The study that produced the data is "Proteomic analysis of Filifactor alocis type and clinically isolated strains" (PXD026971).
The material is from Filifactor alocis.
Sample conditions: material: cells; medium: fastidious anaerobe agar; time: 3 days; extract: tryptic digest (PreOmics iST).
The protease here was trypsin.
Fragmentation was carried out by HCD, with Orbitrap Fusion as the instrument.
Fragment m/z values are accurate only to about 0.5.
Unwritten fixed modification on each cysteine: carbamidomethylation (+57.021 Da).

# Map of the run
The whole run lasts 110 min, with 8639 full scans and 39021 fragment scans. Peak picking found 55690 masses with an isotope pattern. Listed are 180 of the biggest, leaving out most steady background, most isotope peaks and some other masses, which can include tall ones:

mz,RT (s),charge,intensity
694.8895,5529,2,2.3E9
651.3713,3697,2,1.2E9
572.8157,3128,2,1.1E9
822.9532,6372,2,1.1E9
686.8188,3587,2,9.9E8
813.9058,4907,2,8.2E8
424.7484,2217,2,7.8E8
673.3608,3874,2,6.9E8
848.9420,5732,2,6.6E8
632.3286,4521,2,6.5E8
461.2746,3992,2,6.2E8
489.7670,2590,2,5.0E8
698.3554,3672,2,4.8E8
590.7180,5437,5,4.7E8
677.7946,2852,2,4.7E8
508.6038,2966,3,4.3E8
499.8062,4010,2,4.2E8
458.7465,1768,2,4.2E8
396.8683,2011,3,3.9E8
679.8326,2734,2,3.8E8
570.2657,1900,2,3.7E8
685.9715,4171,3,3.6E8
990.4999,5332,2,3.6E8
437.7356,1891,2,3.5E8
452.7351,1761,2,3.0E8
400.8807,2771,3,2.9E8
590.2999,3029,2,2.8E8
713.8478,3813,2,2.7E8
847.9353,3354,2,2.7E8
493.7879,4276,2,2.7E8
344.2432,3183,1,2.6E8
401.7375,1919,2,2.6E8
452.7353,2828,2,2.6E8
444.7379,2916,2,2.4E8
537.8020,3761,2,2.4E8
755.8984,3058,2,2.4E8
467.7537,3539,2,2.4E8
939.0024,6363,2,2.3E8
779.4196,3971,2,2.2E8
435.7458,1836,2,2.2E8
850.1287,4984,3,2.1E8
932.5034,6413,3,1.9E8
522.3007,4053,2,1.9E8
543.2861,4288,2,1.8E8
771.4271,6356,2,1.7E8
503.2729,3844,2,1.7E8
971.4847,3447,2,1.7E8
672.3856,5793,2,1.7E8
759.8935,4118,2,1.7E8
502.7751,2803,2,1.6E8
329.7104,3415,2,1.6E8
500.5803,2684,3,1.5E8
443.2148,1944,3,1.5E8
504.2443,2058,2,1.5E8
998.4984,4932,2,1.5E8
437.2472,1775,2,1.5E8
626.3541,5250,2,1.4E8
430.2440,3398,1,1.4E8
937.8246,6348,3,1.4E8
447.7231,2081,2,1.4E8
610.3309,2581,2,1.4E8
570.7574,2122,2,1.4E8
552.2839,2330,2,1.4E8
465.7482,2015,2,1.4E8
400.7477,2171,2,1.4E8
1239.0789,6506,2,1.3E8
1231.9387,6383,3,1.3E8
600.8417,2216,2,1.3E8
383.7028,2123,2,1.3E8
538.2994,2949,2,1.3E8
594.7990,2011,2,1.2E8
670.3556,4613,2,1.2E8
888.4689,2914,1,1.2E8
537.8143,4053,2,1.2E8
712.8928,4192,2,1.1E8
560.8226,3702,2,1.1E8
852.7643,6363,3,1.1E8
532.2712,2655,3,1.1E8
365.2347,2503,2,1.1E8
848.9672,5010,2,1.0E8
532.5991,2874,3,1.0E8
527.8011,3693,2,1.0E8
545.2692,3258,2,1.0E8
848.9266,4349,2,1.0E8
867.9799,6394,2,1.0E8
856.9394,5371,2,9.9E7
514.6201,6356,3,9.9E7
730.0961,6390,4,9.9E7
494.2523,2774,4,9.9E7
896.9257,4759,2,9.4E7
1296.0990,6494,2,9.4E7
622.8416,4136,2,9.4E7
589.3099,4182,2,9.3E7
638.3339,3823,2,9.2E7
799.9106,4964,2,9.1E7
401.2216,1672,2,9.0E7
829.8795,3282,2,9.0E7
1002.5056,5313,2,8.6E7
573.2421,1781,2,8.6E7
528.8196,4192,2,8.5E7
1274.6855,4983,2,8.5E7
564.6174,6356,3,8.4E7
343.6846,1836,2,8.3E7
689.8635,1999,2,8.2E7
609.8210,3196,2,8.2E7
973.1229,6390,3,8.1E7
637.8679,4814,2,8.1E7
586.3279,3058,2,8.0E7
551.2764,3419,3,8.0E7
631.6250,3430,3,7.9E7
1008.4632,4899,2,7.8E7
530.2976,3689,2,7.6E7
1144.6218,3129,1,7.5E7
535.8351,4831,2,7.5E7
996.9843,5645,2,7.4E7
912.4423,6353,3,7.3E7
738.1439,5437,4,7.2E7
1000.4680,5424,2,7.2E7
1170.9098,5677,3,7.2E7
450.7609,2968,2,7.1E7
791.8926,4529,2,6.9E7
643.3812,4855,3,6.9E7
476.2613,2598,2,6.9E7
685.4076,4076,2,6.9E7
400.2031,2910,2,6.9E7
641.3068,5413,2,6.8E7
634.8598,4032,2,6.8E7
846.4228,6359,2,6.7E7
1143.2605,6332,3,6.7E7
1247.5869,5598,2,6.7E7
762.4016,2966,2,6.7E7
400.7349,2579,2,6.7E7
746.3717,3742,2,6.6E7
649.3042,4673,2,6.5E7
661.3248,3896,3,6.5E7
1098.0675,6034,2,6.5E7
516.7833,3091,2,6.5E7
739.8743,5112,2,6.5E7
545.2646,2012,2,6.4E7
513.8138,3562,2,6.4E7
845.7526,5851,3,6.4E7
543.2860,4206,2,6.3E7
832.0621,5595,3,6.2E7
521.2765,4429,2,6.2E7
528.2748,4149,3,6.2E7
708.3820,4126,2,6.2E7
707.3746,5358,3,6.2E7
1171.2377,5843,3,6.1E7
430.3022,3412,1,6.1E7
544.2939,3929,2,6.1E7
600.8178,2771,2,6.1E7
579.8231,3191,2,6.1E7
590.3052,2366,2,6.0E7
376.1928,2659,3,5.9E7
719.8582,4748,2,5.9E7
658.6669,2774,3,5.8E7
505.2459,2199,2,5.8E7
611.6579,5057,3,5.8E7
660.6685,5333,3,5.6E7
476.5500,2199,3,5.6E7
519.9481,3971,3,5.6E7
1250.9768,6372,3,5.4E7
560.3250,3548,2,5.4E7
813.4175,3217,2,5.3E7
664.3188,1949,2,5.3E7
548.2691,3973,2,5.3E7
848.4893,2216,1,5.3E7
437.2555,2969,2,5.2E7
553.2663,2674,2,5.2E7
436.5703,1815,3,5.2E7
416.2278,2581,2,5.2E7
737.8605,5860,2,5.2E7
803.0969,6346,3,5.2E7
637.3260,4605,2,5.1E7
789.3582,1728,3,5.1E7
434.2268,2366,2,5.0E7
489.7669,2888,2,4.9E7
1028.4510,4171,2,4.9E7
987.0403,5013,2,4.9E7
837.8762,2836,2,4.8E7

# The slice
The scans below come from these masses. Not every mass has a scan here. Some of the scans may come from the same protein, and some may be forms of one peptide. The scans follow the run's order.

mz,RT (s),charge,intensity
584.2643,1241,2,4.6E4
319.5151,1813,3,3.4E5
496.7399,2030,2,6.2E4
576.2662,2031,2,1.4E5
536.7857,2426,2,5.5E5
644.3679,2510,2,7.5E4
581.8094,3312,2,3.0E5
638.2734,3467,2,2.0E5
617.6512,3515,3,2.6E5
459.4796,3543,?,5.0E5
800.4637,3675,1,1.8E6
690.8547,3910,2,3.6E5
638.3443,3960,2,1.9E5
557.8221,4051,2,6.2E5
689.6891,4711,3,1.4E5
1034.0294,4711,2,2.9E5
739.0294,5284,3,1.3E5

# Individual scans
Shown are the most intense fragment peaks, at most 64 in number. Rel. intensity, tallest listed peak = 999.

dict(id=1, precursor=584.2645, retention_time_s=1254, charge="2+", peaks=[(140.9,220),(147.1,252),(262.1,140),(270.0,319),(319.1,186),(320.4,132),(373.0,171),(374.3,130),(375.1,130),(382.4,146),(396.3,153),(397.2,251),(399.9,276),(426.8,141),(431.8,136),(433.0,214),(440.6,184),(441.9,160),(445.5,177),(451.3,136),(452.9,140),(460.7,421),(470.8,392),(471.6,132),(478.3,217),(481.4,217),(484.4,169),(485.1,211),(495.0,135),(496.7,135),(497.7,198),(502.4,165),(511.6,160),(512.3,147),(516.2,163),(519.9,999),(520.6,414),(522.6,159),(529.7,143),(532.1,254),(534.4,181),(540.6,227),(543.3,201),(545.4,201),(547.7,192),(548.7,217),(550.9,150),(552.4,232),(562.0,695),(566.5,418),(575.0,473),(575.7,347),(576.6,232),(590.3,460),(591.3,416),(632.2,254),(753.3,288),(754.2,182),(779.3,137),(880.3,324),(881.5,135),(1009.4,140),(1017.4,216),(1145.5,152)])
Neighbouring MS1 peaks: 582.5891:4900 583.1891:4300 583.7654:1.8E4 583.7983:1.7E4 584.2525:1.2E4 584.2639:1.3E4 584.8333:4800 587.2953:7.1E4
ID: GTETM(ox)EQIDK (prob. 0.99)
Protein: Guanylate kinase (gmk, D6GR58)
Ions assigned:
- y1, 147.1
- y2, 262.1
- y3, 375.1
- y5, 632.2
- y6, 779.3
- y7, 880.3
- y7^2, 440.6
- y8, 1009.4
- b2-H2O, 140.9
- b3-H2O, 270.0
- parent-H2O^2, 575.0

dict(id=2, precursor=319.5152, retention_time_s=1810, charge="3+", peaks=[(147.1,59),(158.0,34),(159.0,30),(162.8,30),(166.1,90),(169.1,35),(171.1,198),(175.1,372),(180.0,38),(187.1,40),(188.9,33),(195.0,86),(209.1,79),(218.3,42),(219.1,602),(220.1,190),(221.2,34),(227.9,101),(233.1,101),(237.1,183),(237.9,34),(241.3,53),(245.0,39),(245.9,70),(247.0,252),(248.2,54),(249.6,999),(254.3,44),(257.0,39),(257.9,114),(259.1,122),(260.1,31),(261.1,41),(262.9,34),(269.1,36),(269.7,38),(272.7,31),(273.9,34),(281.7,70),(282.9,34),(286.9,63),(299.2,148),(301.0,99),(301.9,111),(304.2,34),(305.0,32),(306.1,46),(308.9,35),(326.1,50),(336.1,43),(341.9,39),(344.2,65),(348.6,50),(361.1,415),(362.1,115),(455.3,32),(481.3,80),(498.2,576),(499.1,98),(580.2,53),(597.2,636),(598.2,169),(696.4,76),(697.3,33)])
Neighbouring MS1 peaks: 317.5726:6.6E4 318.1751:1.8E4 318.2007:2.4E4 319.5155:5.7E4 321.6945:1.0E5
ID: IFVVHGER (prob. 0.99)
Protein: EDD domain protein, DegV family (HMPREF0389_01363, D6GTC5)
Ions assigned:
- y1, 175.1
- y2, 304.2
- y3, 361.1
- y4, 498.2
- y4^2, 249.6
- y5, 597.2
- b2, 261.1
- y1-NH3, 158.0
- y3-NH3, 344.2
- a2, 233.1
- y5^2 or b5^2, 299.2
- y3 13C, 362.1
- y4 13C, 499.1
- y5 13C, 598.2

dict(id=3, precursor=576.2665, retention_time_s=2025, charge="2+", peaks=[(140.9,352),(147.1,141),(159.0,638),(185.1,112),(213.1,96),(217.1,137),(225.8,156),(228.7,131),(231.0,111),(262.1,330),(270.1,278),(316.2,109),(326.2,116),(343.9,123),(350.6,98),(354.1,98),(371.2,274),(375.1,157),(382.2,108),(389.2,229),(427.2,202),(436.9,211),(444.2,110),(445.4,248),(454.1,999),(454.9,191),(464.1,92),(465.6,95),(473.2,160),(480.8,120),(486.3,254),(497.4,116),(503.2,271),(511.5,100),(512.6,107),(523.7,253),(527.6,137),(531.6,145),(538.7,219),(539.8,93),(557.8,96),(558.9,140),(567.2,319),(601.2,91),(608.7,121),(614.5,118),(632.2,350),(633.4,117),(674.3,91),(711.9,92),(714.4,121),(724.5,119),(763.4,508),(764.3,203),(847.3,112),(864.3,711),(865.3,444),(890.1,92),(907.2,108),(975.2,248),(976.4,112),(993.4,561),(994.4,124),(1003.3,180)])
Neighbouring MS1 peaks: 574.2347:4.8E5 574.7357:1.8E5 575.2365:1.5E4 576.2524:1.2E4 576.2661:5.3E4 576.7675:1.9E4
Against scan 1, the neutral mass is about 16.00 Da lighter. Shared peaks include that scan's y1, y2, y3 and y5. Shifted by that mass: that scan's y6 to 763.4, y7 to 864.3, y8 to 993.4.
ID: GTETMEQIDK (prob. 0.99)
Protein: Guanylate kinase (gmk, D6GR58)
Ions assigned:
- y1, 147.1
- y2, 262.1
- y3, 375.1
- y4, 503.2
- y5, 632.2
- y6, 763.4
- y6^2, 382.2
- y7, 864.3
- y8, 993.4
- b2, 159.0
- b4, 389.2
- y7-NH3, 847.3
- b2-H2O, 140.9
- b3-H2O, 270.1
- b4-H2O, 371.2
- parent-H2O^2, 567.2
- y5 13C, 633.4
- y6 13C, 764.3
- y7 13C, 865.3
- y8 13C, 994.4

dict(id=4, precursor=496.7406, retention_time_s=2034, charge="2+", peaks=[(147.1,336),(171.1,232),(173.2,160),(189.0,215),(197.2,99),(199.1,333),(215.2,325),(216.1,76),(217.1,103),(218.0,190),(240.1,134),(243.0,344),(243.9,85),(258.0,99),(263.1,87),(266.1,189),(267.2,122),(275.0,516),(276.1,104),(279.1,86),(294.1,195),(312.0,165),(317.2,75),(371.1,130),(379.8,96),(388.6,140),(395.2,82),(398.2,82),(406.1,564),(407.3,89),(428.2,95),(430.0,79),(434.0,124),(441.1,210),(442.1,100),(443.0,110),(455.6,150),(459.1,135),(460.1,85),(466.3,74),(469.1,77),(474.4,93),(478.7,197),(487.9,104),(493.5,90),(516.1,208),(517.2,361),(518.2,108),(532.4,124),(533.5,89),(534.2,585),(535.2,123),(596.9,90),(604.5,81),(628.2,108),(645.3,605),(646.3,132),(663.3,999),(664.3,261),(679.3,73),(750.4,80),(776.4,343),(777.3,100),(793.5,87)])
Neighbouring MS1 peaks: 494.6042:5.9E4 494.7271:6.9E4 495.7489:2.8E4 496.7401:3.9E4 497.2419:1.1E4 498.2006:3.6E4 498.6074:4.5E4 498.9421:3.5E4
ID: ESLEQMGAK (prob. 0.99)
Protein: NADH oxidase (noxE, D6GQI4)
Ions assigned:
- y1, 147.1
- y2, 218.0
- y3, 275.0
- y4, 406.1
- y5, 534.2
- y6, 663.3
- y7, 776.4
- b2, 217.1
- b4, 459.1
- y3-NH3, 258.0
- y5-NH3, 517.2
- b2-H2O, 199.1
- b3-H2O, 312.0
- b4-H2O, 441.1
- a2, 189.0
- parent-H2O^2, 487.9
- y4 13C, 407.3
- y5-NH3 13C, 518.2
- y5 13C, 535.2
- y6 13C, 664.3
- y7 13C, 777.3

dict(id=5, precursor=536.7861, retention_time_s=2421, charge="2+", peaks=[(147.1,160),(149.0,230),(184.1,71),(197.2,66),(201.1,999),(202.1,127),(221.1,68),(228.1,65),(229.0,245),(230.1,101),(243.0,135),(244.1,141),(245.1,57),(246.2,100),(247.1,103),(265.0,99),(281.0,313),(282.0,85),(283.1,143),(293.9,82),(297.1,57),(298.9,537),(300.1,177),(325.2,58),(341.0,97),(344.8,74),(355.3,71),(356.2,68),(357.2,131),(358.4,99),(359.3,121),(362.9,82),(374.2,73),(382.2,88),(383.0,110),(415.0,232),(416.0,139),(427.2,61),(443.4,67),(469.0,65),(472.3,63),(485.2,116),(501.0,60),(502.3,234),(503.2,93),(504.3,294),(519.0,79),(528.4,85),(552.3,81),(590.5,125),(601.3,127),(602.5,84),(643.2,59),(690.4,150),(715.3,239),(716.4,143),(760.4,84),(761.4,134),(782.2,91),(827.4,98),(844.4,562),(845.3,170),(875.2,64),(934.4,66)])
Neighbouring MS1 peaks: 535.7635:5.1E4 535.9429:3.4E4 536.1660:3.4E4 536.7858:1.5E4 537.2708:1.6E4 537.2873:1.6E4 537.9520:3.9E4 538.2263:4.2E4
ID: DLENVQQVK (prob. 0.99)
Protein: NADH oxidase (noxE, D6GQI4)
Ions assigned:
- y1, 147.1
- y2, 246.2
- y3, 374.2
- y4, 502.3
- y5, 601.3
- y6, 715.3
- y7, 844.4
- b2, 229.0
- b4, 472.3
- y2-H2O, 228.1
- y4-NH3, 485.2
- a2, 201.1
- b7 or y7-NH3, 827.4
- y4 13C, 503.2
- y6 13C, 716.4
- y7 13C, 845.3

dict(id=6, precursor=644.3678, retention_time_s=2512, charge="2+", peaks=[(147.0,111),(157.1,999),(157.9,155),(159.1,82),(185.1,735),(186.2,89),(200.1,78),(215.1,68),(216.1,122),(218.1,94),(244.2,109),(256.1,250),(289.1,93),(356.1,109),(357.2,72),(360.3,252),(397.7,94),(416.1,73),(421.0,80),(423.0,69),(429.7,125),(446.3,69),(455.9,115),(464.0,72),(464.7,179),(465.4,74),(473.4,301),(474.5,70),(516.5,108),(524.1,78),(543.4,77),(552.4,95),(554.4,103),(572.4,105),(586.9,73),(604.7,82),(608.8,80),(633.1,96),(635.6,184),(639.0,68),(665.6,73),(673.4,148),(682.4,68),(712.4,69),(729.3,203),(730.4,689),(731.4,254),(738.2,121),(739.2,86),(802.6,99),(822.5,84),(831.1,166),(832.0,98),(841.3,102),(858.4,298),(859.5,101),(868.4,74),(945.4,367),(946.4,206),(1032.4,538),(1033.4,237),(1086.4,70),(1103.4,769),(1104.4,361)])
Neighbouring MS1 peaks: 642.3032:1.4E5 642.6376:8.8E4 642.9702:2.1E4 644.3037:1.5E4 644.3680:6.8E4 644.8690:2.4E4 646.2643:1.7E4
ID: AIASSQGTVIAAAK (prob. 0.99)
Protein: CDP-diacylglycerol--glycerol-3-phosphate 3-phosphatidyltransferase (pgsA, D6GR48)
Ions assigned:
- y1, 147.0
- y2, 218.1
- y3, 289.1
- y4, 360.3
- y6, 572.4
- y7, 673.4
- y8, 730.4
- y9, 858.4
- y9^2, 429.7
- y10, 945.4
- y11, 1032.4
- y12, 1103.4
- y12^2, 552.4
- y13^2, 608.8
- b2, 185.1
- b3, 256.1
- y2-H2O, 200.1
- y8-H2O, 712.4
- y12-NH3, 1086.4
- y12-H2O^2, 543.4
- a2, 157.1
- y10^2 or y5, 473.4
- parent-H2O^2, 635.6
- y8 13C, 731.4
- y9 13C, 859.5
- y10 13C, 946.4
- y11 13C, 1033.4
- y12 13C, 1104.4

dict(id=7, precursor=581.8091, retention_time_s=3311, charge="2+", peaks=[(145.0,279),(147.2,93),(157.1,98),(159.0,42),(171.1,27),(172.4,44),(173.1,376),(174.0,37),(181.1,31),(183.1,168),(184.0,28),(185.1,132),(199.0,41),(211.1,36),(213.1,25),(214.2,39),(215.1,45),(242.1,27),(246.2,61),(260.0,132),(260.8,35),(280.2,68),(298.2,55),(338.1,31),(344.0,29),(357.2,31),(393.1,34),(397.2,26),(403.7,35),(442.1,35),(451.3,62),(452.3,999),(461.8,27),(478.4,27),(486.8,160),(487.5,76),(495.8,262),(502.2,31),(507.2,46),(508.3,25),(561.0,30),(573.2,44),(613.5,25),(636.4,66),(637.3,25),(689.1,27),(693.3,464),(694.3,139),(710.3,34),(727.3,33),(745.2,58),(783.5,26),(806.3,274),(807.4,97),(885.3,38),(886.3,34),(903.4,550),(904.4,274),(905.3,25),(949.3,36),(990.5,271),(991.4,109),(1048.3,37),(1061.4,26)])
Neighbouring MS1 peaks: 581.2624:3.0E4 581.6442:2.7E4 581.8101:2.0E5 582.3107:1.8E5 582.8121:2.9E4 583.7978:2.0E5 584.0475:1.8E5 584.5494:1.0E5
ID: TASPLGENFVK (prob. 0.99)
Protein: EDD domain protein, DegV family (HMPREF0389_01363, D6GTC5)
Ions assigned:
- y1, 147.2
- y2, 246.2
- y3, 393.1
- y4, 507.2
- y5, 636.4
- y6, 693.3
- y7, 806.3
- y8, 903.4
- y9, 990.5
- y9^2, 495.8
- y10, 1061.4
- b2, 173.1
- b3, 260.0
- b4, 357.2
- y9-H2O^2, 486.8
- b3-H2O, 242.1
- a2, 145.0
- y8^2 or b5-H2O, 452.3
- y5 13C, 637.3
- y6 13C, 694.3
- y7 13C, 807.4
- y8 13C, 904.4
- y9 13C, 991.4

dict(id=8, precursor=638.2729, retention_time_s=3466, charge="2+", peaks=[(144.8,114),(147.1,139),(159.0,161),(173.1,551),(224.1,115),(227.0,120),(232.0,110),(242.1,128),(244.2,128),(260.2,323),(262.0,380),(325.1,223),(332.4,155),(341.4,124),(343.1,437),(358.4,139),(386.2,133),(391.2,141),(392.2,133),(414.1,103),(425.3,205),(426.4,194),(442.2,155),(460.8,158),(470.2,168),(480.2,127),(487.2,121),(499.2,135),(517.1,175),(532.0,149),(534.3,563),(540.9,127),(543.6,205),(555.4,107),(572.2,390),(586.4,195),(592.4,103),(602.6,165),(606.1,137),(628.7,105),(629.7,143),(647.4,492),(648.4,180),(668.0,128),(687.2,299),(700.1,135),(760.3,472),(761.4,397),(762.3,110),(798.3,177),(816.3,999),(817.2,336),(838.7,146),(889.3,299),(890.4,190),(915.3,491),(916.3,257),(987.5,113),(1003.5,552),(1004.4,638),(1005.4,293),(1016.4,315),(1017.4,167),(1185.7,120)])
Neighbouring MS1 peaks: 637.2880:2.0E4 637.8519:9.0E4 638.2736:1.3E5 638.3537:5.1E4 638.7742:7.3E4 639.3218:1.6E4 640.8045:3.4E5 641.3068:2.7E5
ID: DGSTVEDFYDK (prob. 0.99)
Protein: NADH oxidase (noxE, D6GQI4)
Ions assigned:
- y1, 147.1
- y2, 262.0
- y3, 425.3
- y4, 572.2
- y5, 687.2
- y6, 816.3
- y7, 915.3
- y8, 1016.4
- b2, 173.1
- b3, 260.2
- y2-H2O, 244.2
- y6-H2O, 798.3
- b3-H2O, 242.1
- b4-H2O, 343.1
- b5-H2O, 442.2
- a3, 232.0
- y6 13C, 817.2
- y7 13C, 916.3
- y8 13C, 1017.4

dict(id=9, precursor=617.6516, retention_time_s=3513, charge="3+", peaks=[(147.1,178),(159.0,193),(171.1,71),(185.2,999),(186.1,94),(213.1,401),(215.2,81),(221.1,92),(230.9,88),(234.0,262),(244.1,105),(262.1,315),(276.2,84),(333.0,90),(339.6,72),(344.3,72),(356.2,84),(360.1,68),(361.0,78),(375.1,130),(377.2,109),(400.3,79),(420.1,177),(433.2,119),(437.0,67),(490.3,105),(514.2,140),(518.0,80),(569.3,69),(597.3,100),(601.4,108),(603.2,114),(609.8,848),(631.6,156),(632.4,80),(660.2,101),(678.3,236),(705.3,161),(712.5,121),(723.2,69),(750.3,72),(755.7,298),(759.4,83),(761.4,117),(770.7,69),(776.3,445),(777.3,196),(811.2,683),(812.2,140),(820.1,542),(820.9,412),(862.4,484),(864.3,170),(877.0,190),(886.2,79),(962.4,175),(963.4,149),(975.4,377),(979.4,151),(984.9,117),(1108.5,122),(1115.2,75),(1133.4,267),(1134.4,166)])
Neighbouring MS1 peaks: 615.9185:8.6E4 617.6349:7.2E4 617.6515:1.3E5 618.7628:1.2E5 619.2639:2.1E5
ID: VLETFKDEIGTQEVDK (prob. 0.99)
Protein: EDD domain protein, DegV family (HMPREF0389_01363, D6GTC5)
Ions assigned:
- y1, 147.1
- y2, 262.1
- y3, 361.0
- y4, 490.3
- y7, 776.3
- y10, 1133.4
- y11^2, 631.6
- y12^2, 705.3
- y13^2, 755.7
- y14^2, 820.1
- b2, 213.1
- b8, 962.4
- y2-H2O, 244.1
- y3-NH3, 344.3
- y7-NH3, 759.4
- a2, 185.2
- y7 13C, 777.3
- y10 13C, 1134.4

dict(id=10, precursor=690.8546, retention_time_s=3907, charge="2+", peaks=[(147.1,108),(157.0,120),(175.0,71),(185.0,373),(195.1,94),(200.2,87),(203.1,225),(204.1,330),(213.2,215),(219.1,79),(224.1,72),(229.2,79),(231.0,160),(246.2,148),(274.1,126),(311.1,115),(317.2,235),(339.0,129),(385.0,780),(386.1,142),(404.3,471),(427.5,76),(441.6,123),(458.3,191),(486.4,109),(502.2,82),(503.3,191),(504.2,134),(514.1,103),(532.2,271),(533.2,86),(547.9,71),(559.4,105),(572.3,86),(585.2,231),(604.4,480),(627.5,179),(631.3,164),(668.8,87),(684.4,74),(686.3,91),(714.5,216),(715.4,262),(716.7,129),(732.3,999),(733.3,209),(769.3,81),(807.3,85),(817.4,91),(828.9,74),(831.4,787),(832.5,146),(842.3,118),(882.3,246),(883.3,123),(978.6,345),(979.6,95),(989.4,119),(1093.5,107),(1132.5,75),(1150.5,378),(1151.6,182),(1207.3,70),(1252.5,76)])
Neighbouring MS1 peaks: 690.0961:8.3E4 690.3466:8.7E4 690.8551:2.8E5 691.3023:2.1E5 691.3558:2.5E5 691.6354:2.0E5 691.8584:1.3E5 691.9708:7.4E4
ID: ETGDFVQTVSLGK (prob. 0.99)
Protein: EDD domain protein, DegV family (HMPREF0389_01363, D6GTC5)
Ions assigned:
- y1, 147.1
- y2, 204.1
- y3, 317.2
- y4, 404.3
- y5, 503.3
- y6, 604.4
- y7, 732.3
- y8, 831.4
- y9, 978.6
- y10, 1093.5
- y11, 1150.5
- b2, 231.0
- y7-NH3, 715.4
- y11-H2O, 1132.5
- b2-H2O, 213.2
- b4-H2O, 385.0
- b5-H2O, 532.2
- b6-H2O, 631.3
- a2, 203.1
- b4-H2O 13C, 386.1
- b5-H2O 13C, 533.2
- y7 13C, 733.3
- y8 13C, 832.5
- y9 13C, 979.6
- y11 13C, 1151.6

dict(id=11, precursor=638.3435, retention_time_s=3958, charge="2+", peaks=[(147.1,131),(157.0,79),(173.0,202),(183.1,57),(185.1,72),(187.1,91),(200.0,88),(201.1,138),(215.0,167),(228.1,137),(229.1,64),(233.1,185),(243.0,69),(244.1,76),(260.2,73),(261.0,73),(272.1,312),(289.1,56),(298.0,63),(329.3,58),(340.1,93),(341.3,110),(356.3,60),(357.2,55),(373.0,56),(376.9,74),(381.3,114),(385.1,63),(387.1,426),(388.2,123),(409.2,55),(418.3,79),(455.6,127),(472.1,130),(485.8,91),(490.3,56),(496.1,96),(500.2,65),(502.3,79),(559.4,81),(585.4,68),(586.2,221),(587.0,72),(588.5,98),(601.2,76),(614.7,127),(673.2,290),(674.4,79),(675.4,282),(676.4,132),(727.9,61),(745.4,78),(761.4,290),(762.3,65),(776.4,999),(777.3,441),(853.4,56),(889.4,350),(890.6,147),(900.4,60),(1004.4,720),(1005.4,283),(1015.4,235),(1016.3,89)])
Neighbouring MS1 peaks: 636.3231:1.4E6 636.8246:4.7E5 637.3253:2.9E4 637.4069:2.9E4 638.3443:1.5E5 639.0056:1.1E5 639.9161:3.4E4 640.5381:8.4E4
ID: DGVDITSSQIIK (prob. 0.99)
Protein: EDD domain protein, DegV family (HMPREF0389_01363, D6GTC5)
Ions assigned:
- y1, 147.1
- y2, 260.2
- y6, 675.4
- y7, 776.4
- y8, 889.4
- y9, 1004.4
- b2, 173.0
- b3, 272.1
- b4, 387.1
- b5, 500.2
- b6, 601.2
- y3-NH3, 356.3
- a3, 244.1
- a5, 472.1
- b4 13C, 388.2
- y6 13C, 676.4
- y7 13C, 777.3
- y8 13C, 890.6
- y9 13C, 1005.4

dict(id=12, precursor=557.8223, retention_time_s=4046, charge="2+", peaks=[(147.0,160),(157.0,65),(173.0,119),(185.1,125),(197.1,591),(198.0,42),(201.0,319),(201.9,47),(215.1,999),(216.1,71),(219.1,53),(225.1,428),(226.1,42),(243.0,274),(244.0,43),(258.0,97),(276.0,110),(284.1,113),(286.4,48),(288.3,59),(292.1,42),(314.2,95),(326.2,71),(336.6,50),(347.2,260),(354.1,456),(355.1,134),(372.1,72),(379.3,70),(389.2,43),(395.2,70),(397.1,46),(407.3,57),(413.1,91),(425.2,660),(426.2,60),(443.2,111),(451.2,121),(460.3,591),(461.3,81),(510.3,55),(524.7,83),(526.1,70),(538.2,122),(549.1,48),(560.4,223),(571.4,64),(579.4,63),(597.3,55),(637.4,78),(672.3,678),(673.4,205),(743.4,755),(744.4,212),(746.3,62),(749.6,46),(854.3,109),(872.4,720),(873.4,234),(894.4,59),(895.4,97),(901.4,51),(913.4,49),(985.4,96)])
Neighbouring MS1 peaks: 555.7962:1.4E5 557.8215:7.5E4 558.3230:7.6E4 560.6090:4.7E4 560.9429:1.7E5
ID: ELEAIVLAEK (prob. 0.99)
Protein: Guanylate kinase (gmk, D6GR58)
Ions assigned:
- y1, 147.0
- y2, 276.0
- y3, 347.2
- y4, 460.3
- y6, 672.3
- y7, 743.4
- y8, 872.4
- y9, 985.4
- b2, 243.0
- b3, 372.1
- y2-H2O, 258.0
- y8-H2O, 854.3
- b2-H2O, 225.1
- b3-H2O, 354.1
- b4-H2O, 425.2
- b5-H2O, 538.2
- b6-H2O, 637.4
- a2, 215.1
- b4 or y4-NH3, 443.2
- b3-H2O 13C, 355.1
- y4 13C, 461.3
- y6 13C, 673.4
- y7 13C, 744.4
- y8 13C, 873.4

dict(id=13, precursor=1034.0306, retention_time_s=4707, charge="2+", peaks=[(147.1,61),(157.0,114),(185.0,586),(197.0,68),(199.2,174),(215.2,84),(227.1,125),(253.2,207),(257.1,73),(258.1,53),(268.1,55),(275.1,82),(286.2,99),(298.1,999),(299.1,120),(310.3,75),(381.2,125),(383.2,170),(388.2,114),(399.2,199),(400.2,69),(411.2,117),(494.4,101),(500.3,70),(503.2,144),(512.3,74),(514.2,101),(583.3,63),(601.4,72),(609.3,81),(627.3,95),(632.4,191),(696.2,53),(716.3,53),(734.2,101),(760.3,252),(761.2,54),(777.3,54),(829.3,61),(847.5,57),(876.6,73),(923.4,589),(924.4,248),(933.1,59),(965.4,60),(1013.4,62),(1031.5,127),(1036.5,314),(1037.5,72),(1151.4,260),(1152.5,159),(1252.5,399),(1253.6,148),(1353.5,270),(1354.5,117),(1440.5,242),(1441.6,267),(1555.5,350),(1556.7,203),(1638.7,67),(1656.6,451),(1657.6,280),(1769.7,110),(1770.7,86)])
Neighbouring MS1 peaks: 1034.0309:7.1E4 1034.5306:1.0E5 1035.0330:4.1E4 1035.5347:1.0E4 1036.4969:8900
ID: IAIITDSTTDIYQEDLQK (prob. 0.99)
Protein: EDD domain protein, DegV family (HMPREF0389_01363, D6GTC5)
Ions assigned:
- y1, 147.1
- y2, 275.1
- y3, 388.2
- y4, 503.2
- y5, 632.4
- y6, 760.3
- y7, 923.4
- y8, 1036.5
- y9, 1151.4
- y10, 1252.5
- y11, 1353.5
- y12, 1440.5
- y13, 1555.5
- y14, 1656.6
- y14^2, 829.3
- y15, 1769.7
- b2, 185.0
- b3, 298.1
- b4, 411.2
- b5, 512.3
- b6, 627.3
- b10, 1031.5
- y2-H2O, 257.1
- y14-H2O, 1638.7
- y16-H2O^2, 933.1
- b5-H2O, 494.4
- b6-H2O, 609.3
- b7-H2O, 696.2
- b10-H2O, 1013.4
- a2, 157.0
- a4, 383.2
- y6 13C, 761.2
- y7 13C, 924.4
- y8 13C, 1037.5
- y9 13C, 1152.5
- y10 13C, 1253.6
- y11 13C, 1354.5
- y12 13C, 1441.6
- y13 13C, 1556.7
- y14 13C, 1657.6
- y15 13C, 1770.7

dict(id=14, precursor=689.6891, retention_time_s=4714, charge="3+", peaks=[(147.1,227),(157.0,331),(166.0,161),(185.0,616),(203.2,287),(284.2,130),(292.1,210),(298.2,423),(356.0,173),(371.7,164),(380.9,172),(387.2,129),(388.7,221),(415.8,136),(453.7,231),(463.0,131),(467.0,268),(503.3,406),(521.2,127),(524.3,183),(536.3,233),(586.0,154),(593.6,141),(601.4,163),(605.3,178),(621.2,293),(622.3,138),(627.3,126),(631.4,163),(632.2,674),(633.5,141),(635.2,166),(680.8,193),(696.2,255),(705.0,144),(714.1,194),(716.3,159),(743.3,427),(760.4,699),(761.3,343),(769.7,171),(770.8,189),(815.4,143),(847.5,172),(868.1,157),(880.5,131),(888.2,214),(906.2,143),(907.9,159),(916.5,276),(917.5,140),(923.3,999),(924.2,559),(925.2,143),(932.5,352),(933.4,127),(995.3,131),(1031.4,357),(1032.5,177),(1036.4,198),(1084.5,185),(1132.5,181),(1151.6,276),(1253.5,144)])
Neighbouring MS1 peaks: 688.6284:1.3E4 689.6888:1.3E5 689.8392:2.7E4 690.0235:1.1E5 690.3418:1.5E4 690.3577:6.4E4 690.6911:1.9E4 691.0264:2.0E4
Same neutral mass as scan 13, at another charge and at about the same time. Shared peaks include that scan's b10, y1, y4, y5, y6, y7, y8 and y9.
ID: IAIITDSTTDIYQEDLQK (prob. 0.99)
Protein: EDD domain protein, DegV family (HMPREF0389_01363, D6GTC5)
Ions assigned:
- y1, 147.1
- y4, 503.3
- y5, 632.2
- y6, 760.4
- y6^2, 380.9
- y7, 923.3
- y8, 1036.4
- y9, 1151.6
- b2, 185.0
- b3, 298.2
- b6, 627.3
- b8, 815.4
- b9, 916.5
- b10, 1031.4
- a2, 157.0
- y6 13C, 761.3
- b9 13C, 917.5
- y7 13C, 924.2
- b10 13C, 1032.5

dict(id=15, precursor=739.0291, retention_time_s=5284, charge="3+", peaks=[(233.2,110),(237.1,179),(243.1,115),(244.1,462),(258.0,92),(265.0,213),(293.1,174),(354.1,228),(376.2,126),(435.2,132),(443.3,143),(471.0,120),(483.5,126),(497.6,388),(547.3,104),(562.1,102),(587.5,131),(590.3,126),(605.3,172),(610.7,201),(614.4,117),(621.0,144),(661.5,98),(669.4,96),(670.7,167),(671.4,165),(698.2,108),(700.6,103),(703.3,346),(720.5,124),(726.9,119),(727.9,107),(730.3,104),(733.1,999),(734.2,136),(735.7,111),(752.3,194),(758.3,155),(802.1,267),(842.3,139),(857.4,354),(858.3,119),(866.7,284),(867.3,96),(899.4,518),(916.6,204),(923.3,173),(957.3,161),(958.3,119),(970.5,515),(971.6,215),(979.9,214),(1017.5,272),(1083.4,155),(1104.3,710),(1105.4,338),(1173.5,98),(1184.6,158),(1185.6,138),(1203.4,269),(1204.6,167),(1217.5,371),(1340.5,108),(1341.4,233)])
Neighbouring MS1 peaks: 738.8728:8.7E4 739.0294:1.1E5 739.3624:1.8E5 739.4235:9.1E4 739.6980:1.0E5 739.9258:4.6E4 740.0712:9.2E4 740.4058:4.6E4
ID: QELLEYVHVFDNYYGTPK (prob. 0.99)
Protein: Guanylate kinase (gmk, D6GR58)
Ions assigned:
- y2, 244.1
- y7, 842.3
- y8, 957.3
- y9, 1104.3
- y10, 1203.4
- y11, 1340.5
- y11^2, 670.7
- y12^2, 720.5
- y13^2, 802.1
- y14^2, 866.7
- y15^2, 923.3
- y16^2, 979.9
- b2, 258.0
- y16-H2O^2, 970.5
- b3-NH3, 354.1
- y14-H2O^2 or b7-H2O, 857.4
- parent-H2O^3, 733.1
- y8 13C, 958.3
- y9 13C, 1105.4

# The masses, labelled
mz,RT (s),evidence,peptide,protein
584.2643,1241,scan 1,GTETM(ox)EQIDK,gmk
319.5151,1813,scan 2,IFVVHGER,"EDD domain protein, DegV family (D6GTC5)"
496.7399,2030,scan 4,ESLEQMGAK,noxE
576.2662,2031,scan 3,GTETMEQIDK,gmk
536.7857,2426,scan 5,DLENVQQVK,noxE
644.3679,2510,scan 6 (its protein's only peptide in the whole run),AIASSQGTVIAAAK,pgsA (rests on one peptide)
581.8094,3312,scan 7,TASPLGENFVK,"EDD domain protein, DegV family (D6GTC5)"
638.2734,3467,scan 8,DGSTVEDFYDK,noxE
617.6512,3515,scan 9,VLETFKDEIGTQEVDK,"EDD domain protein, DegV family (D6GTC5)"
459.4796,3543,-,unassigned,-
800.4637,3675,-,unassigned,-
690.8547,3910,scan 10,ETGDFVQTVSLGK,"EDD domain protein, DegV family (D6GTC5)"
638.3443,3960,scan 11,DGVDITSSQIIK,"EDD domain protein, DegV family (D6GTC5)"
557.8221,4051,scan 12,ELEAIVLAEK,gmk
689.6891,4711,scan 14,IAIITDSTTDIYQEDLQK,"EDD domain protein, DegV family (D6GTC5)"
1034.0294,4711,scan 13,IAIITDSTTDIYQEDLQK,"EDD domain protein, DegV family (D6GTC5)"
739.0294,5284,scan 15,QELLEYVHVFDNYYGTPK,gmk

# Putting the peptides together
- Scans 1, 3, 12 and 15: 3 peptides of Guanylate kinase (gmk, D6GR58). These scans cover residues 68-85, 138-147 and 177-186 of its 212 residues.
- Scans 2, 7, 9, 10, 11, 13 and 14: 6 peptides of EDD domain protein, DegV family (HMPREF0389_01363, D6GTC5). These scans cover residues 10-27, 48-59, 68-78, 146-158 and 224-247 of its 292 residues.
- Scans 4, 5 and 8: 3 peptides of NADH oxidase (noxE, D6GQI4). These scans cover residues 65-73, 96-106 and 124-132 of its 445 residues.